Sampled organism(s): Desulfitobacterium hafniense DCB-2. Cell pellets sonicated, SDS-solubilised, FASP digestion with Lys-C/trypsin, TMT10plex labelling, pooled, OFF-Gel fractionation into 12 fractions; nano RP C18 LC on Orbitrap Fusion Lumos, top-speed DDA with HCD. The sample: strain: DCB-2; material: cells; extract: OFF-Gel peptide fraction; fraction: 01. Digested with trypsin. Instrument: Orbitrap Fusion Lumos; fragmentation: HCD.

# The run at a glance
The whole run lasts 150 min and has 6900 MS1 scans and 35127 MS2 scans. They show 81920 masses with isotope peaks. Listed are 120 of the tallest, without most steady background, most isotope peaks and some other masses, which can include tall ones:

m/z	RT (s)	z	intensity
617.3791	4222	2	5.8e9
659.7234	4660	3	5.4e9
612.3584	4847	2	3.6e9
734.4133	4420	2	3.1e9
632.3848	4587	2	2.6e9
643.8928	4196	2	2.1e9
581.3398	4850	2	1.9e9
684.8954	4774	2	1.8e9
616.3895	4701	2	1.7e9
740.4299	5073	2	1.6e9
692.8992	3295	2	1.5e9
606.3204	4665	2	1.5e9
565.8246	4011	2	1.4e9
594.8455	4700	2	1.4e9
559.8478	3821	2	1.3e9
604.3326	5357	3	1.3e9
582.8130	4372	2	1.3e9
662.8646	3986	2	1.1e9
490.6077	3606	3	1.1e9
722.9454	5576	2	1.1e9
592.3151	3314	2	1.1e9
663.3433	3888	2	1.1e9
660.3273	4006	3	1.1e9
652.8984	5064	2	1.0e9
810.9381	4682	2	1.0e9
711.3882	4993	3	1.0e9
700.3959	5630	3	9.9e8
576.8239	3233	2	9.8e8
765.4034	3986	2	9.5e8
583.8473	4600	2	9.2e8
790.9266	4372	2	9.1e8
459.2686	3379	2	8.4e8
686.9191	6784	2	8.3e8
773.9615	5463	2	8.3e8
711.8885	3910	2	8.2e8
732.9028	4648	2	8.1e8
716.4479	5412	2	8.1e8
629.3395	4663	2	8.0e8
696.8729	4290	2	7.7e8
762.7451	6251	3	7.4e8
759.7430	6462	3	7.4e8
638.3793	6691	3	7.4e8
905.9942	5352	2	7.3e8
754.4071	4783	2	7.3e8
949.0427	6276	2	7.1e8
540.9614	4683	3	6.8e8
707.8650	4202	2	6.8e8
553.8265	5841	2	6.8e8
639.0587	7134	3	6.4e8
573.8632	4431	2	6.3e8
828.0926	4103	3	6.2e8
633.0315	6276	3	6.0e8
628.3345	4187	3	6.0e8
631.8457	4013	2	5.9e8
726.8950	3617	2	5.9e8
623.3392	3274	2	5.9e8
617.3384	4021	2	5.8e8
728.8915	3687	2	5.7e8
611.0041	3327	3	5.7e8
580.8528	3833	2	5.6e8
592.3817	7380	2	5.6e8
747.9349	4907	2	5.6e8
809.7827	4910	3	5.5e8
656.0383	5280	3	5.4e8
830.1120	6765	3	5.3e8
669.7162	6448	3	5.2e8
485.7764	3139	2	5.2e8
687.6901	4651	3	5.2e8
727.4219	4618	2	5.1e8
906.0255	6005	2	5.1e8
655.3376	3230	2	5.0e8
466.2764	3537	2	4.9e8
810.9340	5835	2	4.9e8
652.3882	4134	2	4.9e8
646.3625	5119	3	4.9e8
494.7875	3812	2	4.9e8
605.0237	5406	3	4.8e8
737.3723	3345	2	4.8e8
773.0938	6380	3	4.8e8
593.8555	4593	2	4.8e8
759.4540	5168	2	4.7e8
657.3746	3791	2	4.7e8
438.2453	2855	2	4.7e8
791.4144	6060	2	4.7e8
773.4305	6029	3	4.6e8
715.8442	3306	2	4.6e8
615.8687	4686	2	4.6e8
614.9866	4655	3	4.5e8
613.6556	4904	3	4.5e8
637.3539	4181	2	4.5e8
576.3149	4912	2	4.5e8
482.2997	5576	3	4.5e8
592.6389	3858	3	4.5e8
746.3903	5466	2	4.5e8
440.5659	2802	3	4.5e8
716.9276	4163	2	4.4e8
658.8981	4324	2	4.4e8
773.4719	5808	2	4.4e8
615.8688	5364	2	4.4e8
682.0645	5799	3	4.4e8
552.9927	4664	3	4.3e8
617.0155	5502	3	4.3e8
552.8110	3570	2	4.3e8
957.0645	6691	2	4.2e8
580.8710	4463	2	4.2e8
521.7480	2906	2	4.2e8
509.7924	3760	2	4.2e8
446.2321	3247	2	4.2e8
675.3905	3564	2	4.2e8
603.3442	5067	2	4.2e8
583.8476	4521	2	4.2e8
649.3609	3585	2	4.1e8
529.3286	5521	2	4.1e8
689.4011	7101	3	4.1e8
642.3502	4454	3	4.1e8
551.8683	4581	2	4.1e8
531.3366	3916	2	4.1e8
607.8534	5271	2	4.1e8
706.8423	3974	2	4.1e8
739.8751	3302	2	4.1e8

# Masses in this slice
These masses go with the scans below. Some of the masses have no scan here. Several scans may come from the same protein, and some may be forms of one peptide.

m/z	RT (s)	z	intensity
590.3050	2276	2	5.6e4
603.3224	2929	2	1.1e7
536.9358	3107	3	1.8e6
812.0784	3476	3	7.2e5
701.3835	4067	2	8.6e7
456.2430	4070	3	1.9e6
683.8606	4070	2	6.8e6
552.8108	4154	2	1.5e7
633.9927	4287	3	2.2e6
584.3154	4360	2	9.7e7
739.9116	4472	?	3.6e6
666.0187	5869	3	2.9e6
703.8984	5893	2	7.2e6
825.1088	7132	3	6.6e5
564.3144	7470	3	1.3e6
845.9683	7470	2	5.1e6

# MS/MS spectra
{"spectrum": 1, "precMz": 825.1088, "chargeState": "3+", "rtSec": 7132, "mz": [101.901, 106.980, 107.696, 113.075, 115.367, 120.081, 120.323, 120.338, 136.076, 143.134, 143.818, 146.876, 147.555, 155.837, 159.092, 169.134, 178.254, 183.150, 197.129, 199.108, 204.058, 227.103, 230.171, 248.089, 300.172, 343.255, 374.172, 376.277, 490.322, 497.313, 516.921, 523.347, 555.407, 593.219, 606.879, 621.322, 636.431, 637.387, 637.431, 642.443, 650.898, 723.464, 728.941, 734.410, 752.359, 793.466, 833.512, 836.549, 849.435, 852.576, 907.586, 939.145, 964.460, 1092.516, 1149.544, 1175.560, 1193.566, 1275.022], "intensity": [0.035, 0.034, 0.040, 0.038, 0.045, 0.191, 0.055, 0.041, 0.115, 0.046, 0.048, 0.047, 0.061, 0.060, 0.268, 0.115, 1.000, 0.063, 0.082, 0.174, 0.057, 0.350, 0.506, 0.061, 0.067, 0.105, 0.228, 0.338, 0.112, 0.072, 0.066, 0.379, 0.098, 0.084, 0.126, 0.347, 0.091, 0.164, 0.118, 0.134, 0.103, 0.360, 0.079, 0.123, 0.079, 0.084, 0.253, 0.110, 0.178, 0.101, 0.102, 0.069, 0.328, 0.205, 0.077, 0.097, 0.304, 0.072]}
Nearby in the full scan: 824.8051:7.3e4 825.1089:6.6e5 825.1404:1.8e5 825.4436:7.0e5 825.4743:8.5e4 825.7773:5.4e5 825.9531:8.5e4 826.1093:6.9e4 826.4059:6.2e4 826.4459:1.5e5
Candidate peptides:
  [TMT6plex]-GYGNIDDQTPEFAISLFK[TMT6plex] [0.99]
Fragment annotation: whole tag = 230.171; y2 = 523.347; y4 = 723.464; b4 = 621.322; y1 = 376.277; b7 = 964.460; b9 = 1193.566; internal PEF = 374.172; b8 = 1092.516; immonium F = 120.081; b6 = 849.435; b5 = 734.410; immonium Y = 136.076; y5 = 836.549; y6 = 907.586; b9-H2O = 1175.560; y3 = 636.431

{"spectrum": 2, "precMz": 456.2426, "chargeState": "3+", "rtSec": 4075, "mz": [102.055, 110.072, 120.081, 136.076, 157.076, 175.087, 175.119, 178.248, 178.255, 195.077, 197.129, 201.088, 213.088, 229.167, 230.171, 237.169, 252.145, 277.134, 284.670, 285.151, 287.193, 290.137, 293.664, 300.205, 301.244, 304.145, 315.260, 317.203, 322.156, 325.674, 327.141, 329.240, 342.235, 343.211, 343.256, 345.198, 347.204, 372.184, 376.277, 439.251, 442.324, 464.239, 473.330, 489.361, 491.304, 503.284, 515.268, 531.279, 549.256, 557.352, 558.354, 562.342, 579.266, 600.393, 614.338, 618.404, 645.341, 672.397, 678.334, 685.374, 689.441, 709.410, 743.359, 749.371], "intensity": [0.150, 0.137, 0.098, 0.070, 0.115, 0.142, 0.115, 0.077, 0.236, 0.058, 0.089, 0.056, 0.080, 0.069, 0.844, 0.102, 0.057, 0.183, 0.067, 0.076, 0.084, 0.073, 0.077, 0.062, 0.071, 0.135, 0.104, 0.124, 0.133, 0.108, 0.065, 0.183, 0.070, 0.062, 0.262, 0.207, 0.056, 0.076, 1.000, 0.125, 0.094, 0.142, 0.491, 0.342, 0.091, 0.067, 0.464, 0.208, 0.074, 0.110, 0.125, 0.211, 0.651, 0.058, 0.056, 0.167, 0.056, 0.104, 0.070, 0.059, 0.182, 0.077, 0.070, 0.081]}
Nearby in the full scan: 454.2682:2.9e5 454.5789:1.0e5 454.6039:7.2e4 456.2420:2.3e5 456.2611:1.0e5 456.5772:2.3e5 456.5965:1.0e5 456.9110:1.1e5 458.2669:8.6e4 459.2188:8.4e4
Candidate peptides:
  [TMT6plex]-DWM[Oxidation]ESPK[TMT6plex] [0.95]
Fragment annotation: y1 = 376.277; whole tag = 230.171; y2 = 473.330; b2 = 531.279; b1 = 345.198; immonium E = 102.055; a1 = 317.203; y2++ = 237.169; b4-CH4SO = 743.359; a2 = 503.284

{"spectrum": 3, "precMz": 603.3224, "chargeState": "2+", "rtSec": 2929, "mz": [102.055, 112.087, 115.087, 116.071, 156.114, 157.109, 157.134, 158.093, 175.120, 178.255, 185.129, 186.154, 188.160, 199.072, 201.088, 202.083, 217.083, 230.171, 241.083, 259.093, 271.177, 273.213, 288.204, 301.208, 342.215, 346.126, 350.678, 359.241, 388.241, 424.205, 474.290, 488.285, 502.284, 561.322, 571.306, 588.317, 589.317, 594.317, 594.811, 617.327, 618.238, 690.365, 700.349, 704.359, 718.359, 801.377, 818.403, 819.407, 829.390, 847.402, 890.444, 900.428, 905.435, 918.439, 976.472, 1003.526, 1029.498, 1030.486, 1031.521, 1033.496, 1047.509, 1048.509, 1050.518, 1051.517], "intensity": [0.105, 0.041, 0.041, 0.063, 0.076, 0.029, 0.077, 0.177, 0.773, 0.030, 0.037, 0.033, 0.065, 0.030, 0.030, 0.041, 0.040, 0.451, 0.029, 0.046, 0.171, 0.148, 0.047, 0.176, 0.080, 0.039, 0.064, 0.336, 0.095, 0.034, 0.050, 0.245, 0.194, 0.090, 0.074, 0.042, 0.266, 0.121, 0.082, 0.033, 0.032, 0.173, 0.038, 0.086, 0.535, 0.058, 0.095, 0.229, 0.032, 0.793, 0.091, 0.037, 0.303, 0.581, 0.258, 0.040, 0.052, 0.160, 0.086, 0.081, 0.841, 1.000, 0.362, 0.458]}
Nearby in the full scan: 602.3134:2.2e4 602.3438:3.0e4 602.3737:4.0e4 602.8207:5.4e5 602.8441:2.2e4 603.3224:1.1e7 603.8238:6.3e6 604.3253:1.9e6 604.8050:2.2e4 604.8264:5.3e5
Candidate peptides:
  [TMT6plex]-ASNSEEALR [0.99]
Fragment annotation: b6 = 847.402; y1 = 175.120; b7 = 918.439; b5 = 718.359; whole tag = 230.171; y3 = 359.241; y8 = 905.435; b4 = 589.317; y4 = 488.285; a6 = 819.407; b3 = 502.284; y1-NH3 = 158.093; b1 = 301.208; a5 = 690.365; y2-NH3 = 271.177; a1 = 273.213; parent-H2O++ = 594.317; immonium E = 102.055; b2 = 388.241; y7 = 818.403; a7 = 890.444; a4 = 561.322; b8 = 1031.521; y6 = 704.359; parent-NH3++ = 594.811; y3-NH3 = 342.215; internal AL-CO = 157.134; b4-H2O = 571.306; y7-NH3 = 801.377; a3 = 474.290; y2 = 288.204; internal EE = 259.093; internal SN = 202.083; immonium R-NH3 = 112.087; a8 = 1003.526; internal SE = 217.083; internal SEE = 346.126; b5-H2O = 700.349; b7-H2O = 900.428; internal AL = 185.129; y5 = 617.327; b6-H2O = 829.390; internal SE-H2O = 199.072; internal EA = 201.088; y1-H2O = 157.109; internal EE-H2O = 241.083

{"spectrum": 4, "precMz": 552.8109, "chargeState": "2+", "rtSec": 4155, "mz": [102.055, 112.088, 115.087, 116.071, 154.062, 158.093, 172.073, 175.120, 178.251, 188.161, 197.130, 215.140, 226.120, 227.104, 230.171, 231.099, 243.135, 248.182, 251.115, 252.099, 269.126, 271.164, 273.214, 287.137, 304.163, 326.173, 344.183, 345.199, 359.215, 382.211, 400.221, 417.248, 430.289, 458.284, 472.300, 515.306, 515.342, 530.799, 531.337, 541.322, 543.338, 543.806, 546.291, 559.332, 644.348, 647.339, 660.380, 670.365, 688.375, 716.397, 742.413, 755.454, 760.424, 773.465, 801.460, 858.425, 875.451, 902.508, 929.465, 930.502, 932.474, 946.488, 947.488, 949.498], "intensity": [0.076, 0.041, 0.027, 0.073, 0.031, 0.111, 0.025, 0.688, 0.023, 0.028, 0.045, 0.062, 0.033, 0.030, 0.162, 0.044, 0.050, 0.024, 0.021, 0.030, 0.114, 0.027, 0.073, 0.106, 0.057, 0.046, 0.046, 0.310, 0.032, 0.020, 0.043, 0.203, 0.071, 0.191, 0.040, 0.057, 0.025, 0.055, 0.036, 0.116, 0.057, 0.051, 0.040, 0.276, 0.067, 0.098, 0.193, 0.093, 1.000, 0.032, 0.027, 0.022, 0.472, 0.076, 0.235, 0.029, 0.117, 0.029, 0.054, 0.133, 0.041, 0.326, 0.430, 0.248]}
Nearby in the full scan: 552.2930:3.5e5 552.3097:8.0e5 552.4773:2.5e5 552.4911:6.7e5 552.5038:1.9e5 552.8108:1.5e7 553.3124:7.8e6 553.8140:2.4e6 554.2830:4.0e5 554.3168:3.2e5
Candidate peptides:
  [TMT6plex]-DLTEIER [0.99]
Fragment annotation: b4 = 688.375; y1 = 175.120; y6 = 760.424; b1 = 345.199; b3 = 559.332; b5 = 801.460; y3 = 417.248; a4 = 660.380; b2 = 458.284; whole tag = 230.171; b6 = 930.502; b3-H2O = 541.322; y1-NH3 = 158.093; y2-NH3 = 287.137; y5 = 647.339; b4-H2O = 670.365; immonium E = 102.055; a5 = 773.465; a2 = 430.289; internal LT = 215.140; y2 = 304.163; parent-H2O++ = 543.806; internal EI = 243.135; internal LTE-H2O = 326.173; internal LTE = 344.183; internal LT-H2O = 197.130; internal TE = 231.099; y3-NH3 = 400.221; immonium R-NH3 = 112.088; y4 = 546.291; a3 = 531.337; a6 = 902.508; y6-H2O = 742.413

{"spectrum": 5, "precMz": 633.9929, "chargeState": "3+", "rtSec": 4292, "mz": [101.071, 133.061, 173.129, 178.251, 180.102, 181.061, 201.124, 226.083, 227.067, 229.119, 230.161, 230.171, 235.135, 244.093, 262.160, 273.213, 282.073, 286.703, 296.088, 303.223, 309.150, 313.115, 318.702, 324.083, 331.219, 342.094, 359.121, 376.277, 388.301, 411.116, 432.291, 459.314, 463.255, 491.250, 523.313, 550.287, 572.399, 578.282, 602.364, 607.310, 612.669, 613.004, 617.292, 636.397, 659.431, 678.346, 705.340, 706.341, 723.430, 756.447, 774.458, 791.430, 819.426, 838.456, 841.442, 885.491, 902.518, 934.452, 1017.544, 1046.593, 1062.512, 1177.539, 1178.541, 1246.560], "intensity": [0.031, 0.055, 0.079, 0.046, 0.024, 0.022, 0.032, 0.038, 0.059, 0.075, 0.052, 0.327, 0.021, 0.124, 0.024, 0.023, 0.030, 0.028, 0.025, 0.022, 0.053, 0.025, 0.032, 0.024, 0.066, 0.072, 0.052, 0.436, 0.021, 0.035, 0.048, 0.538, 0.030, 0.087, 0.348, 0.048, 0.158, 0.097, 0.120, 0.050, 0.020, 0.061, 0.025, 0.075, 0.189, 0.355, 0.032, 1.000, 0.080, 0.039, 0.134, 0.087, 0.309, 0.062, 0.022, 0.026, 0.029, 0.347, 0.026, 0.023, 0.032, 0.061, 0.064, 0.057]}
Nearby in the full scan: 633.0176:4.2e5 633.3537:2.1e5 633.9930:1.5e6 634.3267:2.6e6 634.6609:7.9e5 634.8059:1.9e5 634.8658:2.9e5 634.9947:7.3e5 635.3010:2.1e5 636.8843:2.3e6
Candidate peptides:
  [TMT6plex]-TC[Carbamidomethyl]SGALDQDSLM[Oxidation]K[TMT6plex] [0.99]
Fragment annotation: b5 = 706.341; y2-CH4SO = 459.314; y1 = 376.277; a5 = 678.346; y2 = 523.313; b7 = 934.452; whole tag = 230.171; b6 = 819.426; y4-CH4SO = 659.431; y3-CH4SO = 572.399; y5-CH4SO = 774.458; internal DQ = 244.093; b3 = 578.282; a6 = 791.430; b2 = 491.250; y4 = 723.430; internal SL-CO = 173.129; y3 = 636.397; internal LD = 229.119; b1 = 331.219; b9 iso1 = 1178.541; y5 = 838.456; b9 = 1177.539; b10-H2O = 1246.560; internal DQD = 359.121; y2-CH4SO++ = 230.161; a3 = 550.287; internal SL = 201.124; y3++ = 318.702; b8 = 1062.512; immonium Q = 101.071; a2 = 463.255; y6-CH4SO = 902.518; y3-CH4SO++ = 286.703; y7-CH4SO = 1017.544; b4-H2O = 617.292; y2++ = 262.160; a1 = 303.223

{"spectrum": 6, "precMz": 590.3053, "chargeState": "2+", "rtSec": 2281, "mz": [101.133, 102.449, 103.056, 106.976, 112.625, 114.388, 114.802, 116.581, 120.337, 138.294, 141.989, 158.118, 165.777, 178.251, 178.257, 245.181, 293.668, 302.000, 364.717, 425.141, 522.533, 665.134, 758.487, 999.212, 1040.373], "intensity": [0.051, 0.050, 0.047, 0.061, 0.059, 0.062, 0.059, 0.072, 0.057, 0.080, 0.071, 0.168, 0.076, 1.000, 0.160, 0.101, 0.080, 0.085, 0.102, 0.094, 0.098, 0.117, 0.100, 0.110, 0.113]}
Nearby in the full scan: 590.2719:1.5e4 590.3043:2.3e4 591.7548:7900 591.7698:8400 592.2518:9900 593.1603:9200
Candidate peptides: no peptide assigned

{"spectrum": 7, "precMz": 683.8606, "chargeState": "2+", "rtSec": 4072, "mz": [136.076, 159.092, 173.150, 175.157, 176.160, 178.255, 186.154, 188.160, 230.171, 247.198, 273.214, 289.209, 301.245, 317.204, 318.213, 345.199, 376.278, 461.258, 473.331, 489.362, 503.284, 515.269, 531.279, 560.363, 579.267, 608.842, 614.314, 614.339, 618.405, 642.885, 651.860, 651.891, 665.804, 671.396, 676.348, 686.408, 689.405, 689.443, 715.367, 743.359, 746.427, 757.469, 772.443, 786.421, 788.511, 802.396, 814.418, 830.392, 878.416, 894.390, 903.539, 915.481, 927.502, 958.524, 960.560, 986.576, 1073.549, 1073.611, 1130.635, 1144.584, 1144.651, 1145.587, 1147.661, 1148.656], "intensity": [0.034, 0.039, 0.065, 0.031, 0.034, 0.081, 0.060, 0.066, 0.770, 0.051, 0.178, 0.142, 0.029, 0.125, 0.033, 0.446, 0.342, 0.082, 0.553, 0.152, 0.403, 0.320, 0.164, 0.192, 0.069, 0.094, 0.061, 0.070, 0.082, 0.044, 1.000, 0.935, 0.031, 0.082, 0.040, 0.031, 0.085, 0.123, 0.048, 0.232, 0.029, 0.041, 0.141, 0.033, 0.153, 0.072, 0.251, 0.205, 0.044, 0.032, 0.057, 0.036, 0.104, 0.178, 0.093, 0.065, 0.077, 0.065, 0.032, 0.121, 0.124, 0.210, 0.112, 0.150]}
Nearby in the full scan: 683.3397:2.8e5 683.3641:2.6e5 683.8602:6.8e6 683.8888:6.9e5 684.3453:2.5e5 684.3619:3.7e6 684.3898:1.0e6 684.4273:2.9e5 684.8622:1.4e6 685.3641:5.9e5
Same neutral mass as scan 2, in a different charge state and at about the same time. The peaks in common include scan 2's b1, b2, y1 and y2.
Candidate peptides:
  [TMT6plex]-DWM[Oxidation]ESPK[TMT6plex] [0.99]
Fragment annotation: parent-CH4SO++ = 651.860; whole tag = 230.171; y2 = 473.331; b1 = 345.199; a2 = 503.284; y1 = 376.278; b4-CH4SO = 743.359; b5-CH4SO = 830.392; y3 = 560.363; y6-CH4SO = 958.524; b2 = 531.279; y5-CH4SO = 772.443; a1 = 317.204; y4 = 689.405; y4-H2O = 671.396; b3-CH4SO = 614.314; immonium W = 159.092; b5 = 894.390
Probable co-eluting peptide: [TMT6plex]-SM[Oxidation]DVAEIK[TMT6plex] (2+, m/z 683.89): y2 = 489.362; b3 = 579.267; y3 = 618.405; y4 = 689.443; y5 = 788.511; b6 = 878.416; y6 = 903.539

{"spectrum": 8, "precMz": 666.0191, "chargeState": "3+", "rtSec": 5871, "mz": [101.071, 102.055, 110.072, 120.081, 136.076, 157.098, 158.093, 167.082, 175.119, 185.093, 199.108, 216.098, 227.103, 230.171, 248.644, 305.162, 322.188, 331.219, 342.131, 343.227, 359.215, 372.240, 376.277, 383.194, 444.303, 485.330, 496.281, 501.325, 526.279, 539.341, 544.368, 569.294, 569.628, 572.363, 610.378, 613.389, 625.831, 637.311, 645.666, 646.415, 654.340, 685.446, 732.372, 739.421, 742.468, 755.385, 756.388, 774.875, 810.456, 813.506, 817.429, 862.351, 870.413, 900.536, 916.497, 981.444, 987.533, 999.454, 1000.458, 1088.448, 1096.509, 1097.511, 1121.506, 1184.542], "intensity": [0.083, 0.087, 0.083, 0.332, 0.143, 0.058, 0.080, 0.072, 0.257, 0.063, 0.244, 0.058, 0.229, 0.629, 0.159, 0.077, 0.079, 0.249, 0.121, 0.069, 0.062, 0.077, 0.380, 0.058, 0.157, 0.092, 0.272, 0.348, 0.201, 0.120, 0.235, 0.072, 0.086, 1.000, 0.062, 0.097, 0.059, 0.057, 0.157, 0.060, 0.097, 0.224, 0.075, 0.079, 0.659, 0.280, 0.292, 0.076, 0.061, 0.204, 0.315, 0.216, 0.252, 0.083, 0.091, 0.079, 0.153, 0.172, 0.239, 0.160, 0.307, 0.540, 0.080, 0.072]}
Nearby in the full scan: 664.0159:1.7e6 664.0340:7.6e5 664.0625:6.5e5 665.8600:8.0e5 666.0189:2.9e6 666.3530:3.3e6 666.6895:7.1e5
Candidate peptides:
  [TMT6plex]-TIGALGASPEDTQGFFR [0.99]
Fragment annotation: b4 = 572.363; b6 = 742.468; whole tag = 230.171; b3 = 501.325; immonium F = 120.081; y9 = 1096.509; y6 = 755.385; y1 = 175.119; y7 = 870.413; b1 = 331.219; internal PE-CO = 199.108; a4 = 544.368; internal PE = 227.103; b5 = 685.446; b7 = 813.506; y4 = 526.279; y8 = 999.454; b2 = 444.303; internal PED = 342.131; y5 = 654.340; immonium E = 102.055; immonium Q = 101.071; b8 = 900.536; y1-NH3 = 158.093; y2 = 322.188; y8-H2O = 981.444; y2-NH3 = 305.162; internal SP-H2O = 167.082; internal SP = 185.093; internal GAS = 216.098; internal SP-CO = 157.098; y5-NH3 = 637.311

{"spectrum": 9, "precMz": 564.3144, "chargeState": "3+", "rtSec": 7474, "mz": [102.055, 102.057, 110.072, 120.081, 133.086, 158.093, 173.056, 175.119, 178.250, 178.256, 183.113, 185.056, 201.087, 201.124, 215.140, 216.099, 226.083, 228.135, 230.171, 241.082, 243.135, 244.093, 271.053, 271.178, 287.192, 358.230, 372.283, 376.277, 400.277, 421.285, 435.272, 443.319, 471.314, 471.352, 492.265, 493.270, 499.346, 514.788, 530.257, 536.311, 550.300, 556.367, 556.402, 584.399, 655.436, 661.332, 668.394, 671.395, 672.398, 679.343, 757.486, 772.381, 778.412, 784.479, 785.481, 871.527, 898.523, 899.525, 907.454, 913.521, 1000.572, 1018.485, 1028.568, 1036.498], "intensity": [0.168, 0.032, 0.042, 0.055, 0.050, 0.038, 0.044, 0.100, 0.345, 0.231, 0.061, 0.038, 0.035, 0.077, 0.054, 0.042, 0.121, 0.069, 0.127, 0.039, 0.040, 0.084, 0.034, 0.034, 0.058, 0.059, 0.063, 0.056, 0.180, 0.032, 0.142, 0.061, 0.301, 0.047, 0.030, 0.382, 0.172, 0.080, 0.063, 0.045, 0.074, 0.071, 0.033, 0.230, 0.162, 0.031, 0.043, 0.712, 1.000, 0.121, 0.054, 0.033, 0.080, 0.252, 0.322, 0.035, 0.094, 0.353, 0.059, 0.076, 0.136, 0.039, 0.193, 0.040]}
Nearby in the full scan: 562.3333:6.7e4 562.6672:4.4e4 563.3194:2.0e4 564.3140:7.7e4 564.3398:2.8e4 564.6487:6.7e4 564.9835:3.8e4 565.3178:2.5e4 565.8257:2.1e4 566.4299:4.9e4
Candidate peptides:
  [TMT6plex]-AGLLAEEVEDFLR [0.99]
Fragment annotation: b3 = 471.314; b6 = 784.479; b4 = 584.399; immonium E = 102.055; b5 = 655.436; y3 = 435.272; whole tag = 230.171; y5 = 679.343; y1 = 175.119; y6 = 778.412; b7 = 913.521; y4 = 550.300; a3 = 443.319; y7 = 907.454; b2 = 358.230; immonium F = 120.081; y8 = 1036.498; y8-H2O = 1018.485; y1-NH3 = 158.093; y2-NH3 = 271.178; a4 = 556.402; y5-H2O = 661.332

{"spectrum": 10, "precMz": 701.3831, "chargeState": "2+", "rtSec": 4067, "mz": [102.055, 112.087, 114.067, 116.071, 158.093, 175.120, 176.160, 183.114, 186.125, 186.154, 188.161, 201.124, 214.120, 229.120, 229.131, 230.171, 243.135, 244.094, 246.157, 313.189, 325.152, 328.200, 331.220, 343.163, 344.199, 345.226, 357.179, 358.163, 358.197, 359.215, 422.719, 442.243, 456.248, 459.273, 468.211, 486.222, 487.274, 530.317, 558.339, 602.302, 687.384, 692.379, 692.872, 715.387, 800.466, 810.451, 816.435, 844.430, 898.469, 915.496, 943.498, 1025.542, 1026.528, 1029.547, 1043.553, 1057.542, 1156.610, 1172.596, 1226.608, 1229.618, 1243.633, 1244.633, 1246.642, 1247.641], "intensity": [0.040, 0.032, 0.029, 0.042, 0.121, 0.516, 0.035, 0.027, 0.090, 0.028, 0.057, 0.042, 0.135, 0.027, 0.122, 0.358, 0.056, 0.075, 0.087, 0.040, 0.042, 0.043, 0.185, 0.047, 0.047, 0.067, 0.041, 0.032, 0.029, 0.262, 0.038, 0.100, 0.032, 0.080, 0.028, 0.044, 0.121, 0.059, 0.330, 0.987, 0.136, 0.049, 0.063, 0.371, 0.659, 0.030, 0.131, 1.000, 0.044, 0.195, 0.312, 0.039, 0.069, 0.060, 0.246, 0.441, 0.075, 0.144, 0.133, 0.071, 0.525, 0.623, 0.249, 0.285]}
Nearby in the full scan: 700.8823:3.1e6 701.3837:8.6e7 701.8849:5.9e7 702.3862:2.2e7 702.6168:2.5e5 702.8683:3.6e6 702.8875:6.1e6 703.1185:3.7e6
Candidate peptides:
  [TMT6plex]-EQDIEVNVAR [0.99]
Fragment annotation: b5 = 844.430; b3 = 602.302; y7 = 800.466; y1 = 175.120; b7 = 1057.542; b4 = 715.387; whole tag = 230.171; y5 = 558.339; b6 = 943.498; b1 = 359.215; y9 = 1043.553; y8 = 915.496; a1 = 331.220; y6 = 687.384; internal VN = 214.120; a5 = 816.435; y2-NH3 = 229.131; y1-NH3 = 158.093; b2 = 487.274; y4-NH3 = 442.243; internal VN-CO = 186.125; y2 = 246.157; y4 = 459.273; internal QD = 244.094; b8 = 1156.610; y9-NH3 = 1026.528; y3 = 345.226; parent-NH3++ = 692.872; a7 = 1029.547; internal IE = 243.135; parent-H2O++ = 692.379; internal EVN = 343.163; internal QDIE = 486.222; y8-NH3 = 898.469; y3-NH3 = 328.200; internal EVN-H2O = 325.152; internal DI-CO = 201.124; internal QDI = 357.179; internal VNV = 313.189; immonium E = 102.055; y9-H2O = 1025.542; internal IEVN = 456.248; internal DIE = 358.163; immonium R-NH3 = 112.087; internal DI = 229.120

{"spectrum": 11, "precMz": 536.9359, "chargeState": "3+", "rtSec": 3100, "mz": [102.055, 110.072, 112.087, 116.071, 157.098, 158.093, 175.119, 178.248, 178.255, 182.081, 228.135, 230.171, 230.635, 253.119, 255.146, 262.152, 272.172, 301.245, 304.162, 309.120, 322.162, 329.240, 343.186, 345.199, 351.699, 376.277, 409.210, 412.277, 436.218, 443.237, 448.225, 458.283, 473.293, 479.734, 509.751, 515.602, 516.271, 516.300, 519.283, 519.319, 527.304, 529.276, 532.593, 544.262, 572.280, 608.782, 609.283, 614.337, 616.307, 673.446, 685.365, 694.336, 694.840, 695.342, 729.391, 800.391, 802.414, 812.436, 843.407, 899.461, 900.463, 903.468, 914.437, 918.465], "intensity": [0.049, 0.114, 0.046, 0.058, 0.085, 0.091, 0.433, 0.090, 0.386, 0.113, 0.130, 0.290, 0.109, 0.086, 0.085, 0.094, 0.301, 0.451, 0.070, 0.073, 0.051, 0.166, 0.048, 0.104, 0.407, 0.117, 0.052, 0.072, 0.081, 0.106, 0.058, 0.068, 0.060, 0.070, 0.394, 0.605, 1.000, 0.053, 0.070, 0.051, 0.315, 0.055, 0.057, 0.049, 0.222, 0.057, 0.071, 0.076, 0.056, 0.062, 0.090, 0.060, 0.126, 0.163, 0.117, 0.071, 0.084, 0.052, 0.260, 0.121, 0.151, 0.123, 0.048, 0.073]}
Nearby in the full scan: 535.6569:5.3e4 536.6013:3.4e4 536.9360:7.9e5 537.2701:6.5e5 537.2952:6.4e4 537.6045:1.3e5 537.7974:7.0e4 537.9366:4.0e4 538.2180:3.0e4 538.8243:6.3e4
Candidate peptides:
  [TMT6plex]-VM[Oxidation]DSNDLERER [0.99]
Fragment annotation: parent-CH4SO+++ = 515.602; a1 = 301.245; y1 = 175.119; y5++ = 351.699; y8++ = 509.751; b3-CH4SO = 527.304; whole tag = 230.171; b6-CH4SO = 843.407; y4-NH3 = 572.280; b1 = 329.240; y3++ = 230.635; y3-NH3 = 443.237; y1-NH3 = 158.093; y5-NH3 = 685.365; b4-CH4SO = 614.337; b2-CH4SO = 412.277; y6-NH3 = 800.391; y2 = 304.162; y6++ = 409.210; immonium E = 102.055; y5-NH3++ = 343.186; y7-NH3 = 914.437; immonium R-NH3 = 112.087

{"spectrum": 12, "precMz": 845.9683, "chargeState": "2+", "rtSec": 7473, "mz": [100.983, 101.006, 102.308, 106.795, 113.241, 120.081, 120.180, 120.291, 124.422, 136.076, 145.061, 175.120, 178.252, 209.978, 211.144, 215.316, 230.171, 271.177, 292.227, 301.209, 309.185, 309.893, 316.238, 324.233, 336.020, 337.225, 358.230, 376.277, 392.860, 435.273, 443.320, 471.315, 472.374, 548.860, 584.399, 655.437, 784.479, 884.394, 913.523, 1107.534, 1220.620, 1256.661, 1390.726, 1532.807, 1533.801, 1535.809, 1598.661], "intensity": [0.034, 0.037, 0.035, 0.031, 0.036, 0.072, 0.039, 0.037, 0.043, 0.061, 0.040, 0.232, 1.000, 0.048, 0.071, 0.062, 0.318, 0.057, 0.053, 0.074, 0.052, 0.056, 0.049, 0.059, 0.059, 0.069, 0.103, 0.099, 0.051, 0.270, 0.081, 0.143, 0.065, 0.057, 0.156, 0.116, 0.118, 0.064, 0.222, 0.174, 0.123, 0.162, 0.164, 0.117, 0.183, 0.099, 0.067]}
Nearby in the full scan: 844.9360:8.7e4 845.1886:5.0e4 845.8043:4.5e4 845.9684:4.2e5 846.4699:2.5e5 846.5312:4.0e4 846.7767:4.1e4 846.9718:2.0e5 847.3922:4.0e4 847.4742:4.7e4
Same neutral mass as scan 9, in a different charge state and at about the same time. Recurring here: that scan's b2, b3, b4, b5, b6, b7, y1 and y3.
Candidate peptides:
  [TMT6plex]-AGLLAEEVEDFLR [0.99]
Fragment annotation: whole tag = 230.171; y3 = 435.273; y1 = 175.120; b7 = 913.523; y9 = 1107.534; y12 = 1390.726; b10 = 1256.661; b4 = 584.399; b3 = 471.315; y10 = 1220.620; b6 = 784.479; b5 = 655.437; b2 = 358.230; a3 = 443.320; b1 = 301.209; immonium F = 120.081; y2-NH3 = 271.177

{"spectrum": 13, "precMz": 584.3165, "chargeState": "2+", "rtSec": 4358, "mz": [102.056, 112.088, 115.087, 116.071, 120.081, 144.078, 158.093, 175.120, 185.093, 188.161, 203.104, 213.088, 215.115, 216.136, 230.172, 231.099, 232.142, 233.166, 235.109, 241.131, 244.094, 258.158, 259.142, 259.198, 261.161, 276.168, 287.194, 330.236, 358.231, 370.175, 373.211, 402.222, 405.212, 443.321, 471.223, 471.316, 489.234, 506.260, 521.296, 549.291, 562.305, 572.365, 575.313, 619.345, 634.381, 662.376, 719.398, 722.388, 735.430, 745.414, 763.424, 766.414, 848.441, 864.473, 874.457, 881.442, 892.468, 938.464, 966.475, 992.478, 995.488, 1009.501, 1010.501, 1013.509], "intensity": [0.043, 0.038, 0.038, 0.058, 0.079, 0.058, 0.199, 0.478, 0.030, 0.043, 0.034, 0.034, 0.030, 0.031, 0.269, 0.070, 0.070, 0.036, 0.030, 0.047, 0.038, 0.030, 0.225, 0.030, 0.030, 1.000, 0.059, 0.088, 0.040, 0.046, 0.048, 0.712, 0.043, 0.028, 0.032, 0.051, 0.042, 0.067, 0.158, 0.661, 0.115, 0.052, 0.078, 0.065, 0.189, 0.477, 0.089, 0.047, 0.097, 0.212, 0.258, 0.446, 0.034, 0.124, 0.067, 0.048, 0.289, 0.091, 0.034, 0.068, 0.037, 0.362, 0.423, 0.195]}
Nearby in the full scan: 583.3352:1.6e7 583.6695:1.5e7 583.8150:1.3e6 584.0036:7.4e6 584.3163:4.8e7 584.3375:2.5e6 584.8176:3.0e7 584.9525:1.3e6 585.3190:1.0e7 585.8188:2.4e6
Candidate peptides:
  [TMT6plex]-GDFLTETR [0.99]
Fragment annotation: y2 = 276.168; b2 = 402.222; b3 = 549.291; y1 = 175.120; b4 = 662.376; y6 = 766.414; b6 = 892.468; whole tag = 230.172; b5 = 763.424; y2-NH3 = 259.142; b5-H2O = 745.414; y1-NH3 = 158.093; a4 = 634.381; a3 = 521.296; a6 = 864.473; a5 = 735.430; immonium F = 120.081; parent-H2O++ = 575.313; internal TE = 231.099; y4 = 506.260; b6-H2O = 874.457; y5 = 619.345; b1 = 287.194; y7 = 881.442; immonium E = 102.056; y3 = 405.212; y4-NH3 = 489.234; immonium R-NH3 = 112.088; internal FL-CO = 233.166; internal TE-CO = 203.104; internal TE-H2O = 213.088; y2-H2O = 258.158; internal FL = 261.161; a1 = 259.198

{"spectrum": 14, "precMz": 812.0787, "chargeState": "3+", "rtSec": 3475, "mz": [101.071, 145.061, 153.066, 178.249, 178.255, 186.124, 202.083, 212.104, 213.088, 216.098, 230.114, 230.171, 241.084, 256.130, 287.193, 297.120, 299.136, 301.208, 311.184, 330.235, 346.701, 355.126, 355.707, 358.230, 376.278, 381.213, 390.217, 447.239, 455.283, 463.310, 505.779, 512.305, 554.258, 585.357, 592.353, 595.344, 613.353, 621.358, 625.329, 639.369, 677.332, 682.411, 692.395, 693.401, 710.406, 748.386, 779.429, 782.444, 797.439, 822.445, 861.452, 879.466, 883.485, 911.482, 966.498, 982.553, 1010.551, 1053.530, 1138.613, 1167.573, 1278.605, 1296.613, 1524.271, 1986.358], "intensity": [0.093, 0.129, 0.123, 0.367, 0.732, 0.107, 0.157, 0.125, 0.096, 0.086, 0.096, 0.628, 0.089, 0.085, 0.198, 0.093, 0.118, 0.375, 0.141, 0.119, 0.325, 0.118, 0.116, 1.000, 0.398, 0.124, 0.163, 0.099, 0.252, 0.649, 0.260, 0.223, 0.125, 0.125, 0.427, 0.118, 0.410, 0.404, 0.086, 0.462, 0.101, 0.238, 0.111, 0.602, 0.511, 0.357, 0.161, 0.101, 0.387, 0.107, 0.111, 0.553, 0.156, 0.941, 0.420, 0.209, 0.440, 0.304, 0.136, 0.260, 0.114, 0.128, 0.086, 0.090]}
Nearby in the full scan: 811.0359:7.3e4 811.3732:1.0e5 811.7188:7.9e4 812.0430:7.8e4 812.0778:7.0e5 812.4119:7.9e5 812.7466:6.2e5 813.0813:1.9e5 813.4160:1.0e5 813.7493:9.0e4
Candidate peptides:
  [TMT6plex]-GAPPSASNVQENSSGETESK[TMT6plex] [0.99]
Fragment annotation: b2 = 358.230; b8 = 911.482; y2 = 463.310; whole tag = 230.171; y4 = 693.401; y6 = 879.466; b6 = 710.406; b5 = 639.369; b9 = 1010.551; y3 = 592.353; y7 = 966.498; b5-H2O = 621.358; y1 = 376.278; b7 = 797.439; y8 = 1053.530; y9 = 1167.573; b3 = 455.283; a6 = 682.411; a9 = 982.553; b1 = 287.193; b7-H2O = 779.429; internal SN = 202.083; a8 = 883.485; b10 = 1138.613; internal SG = 145.061; y10 = 1296.613; internal PPSASN = 554.258; a2 = 330.235; y10-H2O = 1278.605; y6-H2O = 861.452; b6-H2O = 692.395; y5 = 822.445; immonium Q = 101.071; internal PSA = 256.130

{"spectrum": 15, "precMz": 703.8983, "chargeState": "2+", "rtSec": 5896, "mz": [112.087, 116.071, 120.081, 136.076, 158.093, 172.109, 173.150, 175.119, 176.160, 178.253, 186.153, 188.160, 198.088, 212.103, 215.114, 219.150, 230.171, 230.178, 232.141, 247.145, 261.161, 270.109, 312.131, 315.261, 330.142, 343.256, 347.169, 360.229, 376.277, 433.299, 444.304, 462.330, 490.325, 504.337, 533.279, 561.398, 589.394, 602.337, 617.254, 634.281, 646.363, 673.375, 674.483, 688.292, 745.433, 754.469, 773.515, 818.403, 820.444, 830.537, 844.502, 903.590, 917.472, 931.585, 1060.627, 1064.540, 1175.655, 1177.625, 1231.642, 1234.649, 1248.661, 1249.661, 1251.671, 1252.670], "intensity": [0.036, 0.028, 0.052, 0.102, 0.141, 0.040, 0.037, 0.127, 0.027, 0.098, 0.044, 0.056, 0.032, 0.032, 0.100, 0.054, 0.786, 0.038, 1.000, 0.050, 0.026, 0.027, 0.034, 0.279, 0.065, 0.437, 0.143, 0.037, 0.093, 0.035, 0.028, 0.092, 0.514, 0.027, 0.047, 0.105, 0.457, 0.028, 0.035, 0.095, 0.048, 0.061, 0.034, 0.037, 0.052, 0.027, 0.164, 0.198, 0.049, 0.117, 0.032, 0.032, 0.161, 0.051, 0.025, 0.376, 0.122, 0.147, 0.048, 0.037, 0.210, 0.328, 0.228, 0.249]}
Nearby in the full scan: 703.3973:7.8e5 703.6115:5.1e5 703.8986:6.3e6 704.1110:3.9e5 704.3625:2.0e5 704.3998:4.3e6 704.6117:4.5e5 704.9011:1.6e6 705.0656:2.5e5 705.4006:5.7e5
Candidate peptides:
  [TMT6plex]-LFVLAGTEDGR [0.99]
Fragment annotation: y2 = 232.141; whole tag = 230.171; b2 = 490.325; b3 = 589.394; b1 = 343.256; y10 = 1064.540; a1 = 315.261; y8 = 818.403; b5 = 773.515; y9 = 917.472; y3 = 347.169; y1-NH3 = 158.093; y1 = 175.119; b9 = 1175.655; b6 = 830.537; a3 = 561.398; y2-NH3 = 215.114; y6 = 634.281; a2 = 462.330; y3-NH3 = 330.142; internal FV-CO = 219.150; immonium F = 120.081; b7 = 931.585; internal FV = 247.145; y7-NH3 = 688.292; internal FVL = 360.229; immonium R-NH3 = 112.087; y6-NH3 = 617.254; a7 = 903.590; b8 = 1060.627

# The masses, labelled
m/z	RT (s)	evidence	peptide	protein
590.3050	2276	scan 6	unknown	-
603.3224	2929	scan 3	[TMT6plex]-ASNSEEALR	bipA
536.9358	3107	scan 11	[TMT6plex]-VM[Oxidation]DSNDLERER	bipA
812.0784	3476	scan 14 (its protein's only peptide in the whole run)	[TMT6plex]-GAPPSASNVQENSSGETESK[TMT6plex]	Prokaryotic membrane lipoprotein lipid attachment site profile (B8FR19) (rests on one peptide)
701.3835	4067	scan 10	[TMT6plex]-EQDIEVNVAR	bipA
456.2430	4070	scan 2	[TMT6plex]-DWM[Oxidation]ESPK[TMT6plex]	Precorrin-6x reductase (B8G239)
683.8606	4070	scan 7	[TMT6plex]-DWM[Oxidation]ESPK[TMT6plex]	Precorrin-6x reductase (B8G239)
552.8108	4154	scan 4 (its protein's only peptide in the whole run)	[TMT6plex]-DLTEIER	Flagellar motor switch protein FliM (B8FTQ9) (rests on one peptide)
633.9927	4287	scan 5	[TMT6plex]-TC[Carbamidomethyl]SGALDQDSLM[Oxidation]K[TMT6plex]	Precorrin-6x reductase (B8G239)
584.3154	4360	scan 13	[TMT6plex]-GDFLTETR	bipA
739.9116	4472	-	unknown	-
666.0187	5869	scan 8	[TMT6plex]-TIGALGASPEDTQGFFR	Pyridoxal phosphate homeostasis protein (B8FT41)
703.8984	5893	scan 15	[TMT6plex]-LFVLAGTEDGR	Precorrin-6x reductase (B8G239)
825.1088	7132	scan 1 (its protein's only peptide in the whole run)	[TMT6plex]-GYGNIDDQTPEFAISLFK[TMT6plex]	GCN5-related N-acetyltransferase (B8FSY3) (rests on one peptide)
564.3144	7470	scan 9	[TMT6plex]-AGLLAEEVEDFLR	Pyridoxal phosphate homeostasis protein (B8FT41)
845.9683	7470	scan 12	[TMT6plex]-AGLLAEEVEDFLR	Pyridoxal phosphate homeostasis protein (B8FT41)

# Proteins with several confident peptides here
- Scans 2, 5, 7 and 15: 3 peptides of Precorrin-6x reductase (Dhaf_1301, B8G239). These scans cover residues 3-13, 46-58 and 141-147 of its 261 residues.
- Scans 3, 10, 11 and 13: 4 peptides of Large ribosomal subunit assembly factor BipA (bipA, B8FWE0). These scans cover residues 43-53, 454-461, 530-539 and 548-556 of its 610 residues.
- Scans 8, 9 and 12: 2 peptides of Pyridoxal phosphate homeostasis protein (Dhaf_4047, B8FT41). These scans cover residues 133-145 and 160-176 of its 233 residues.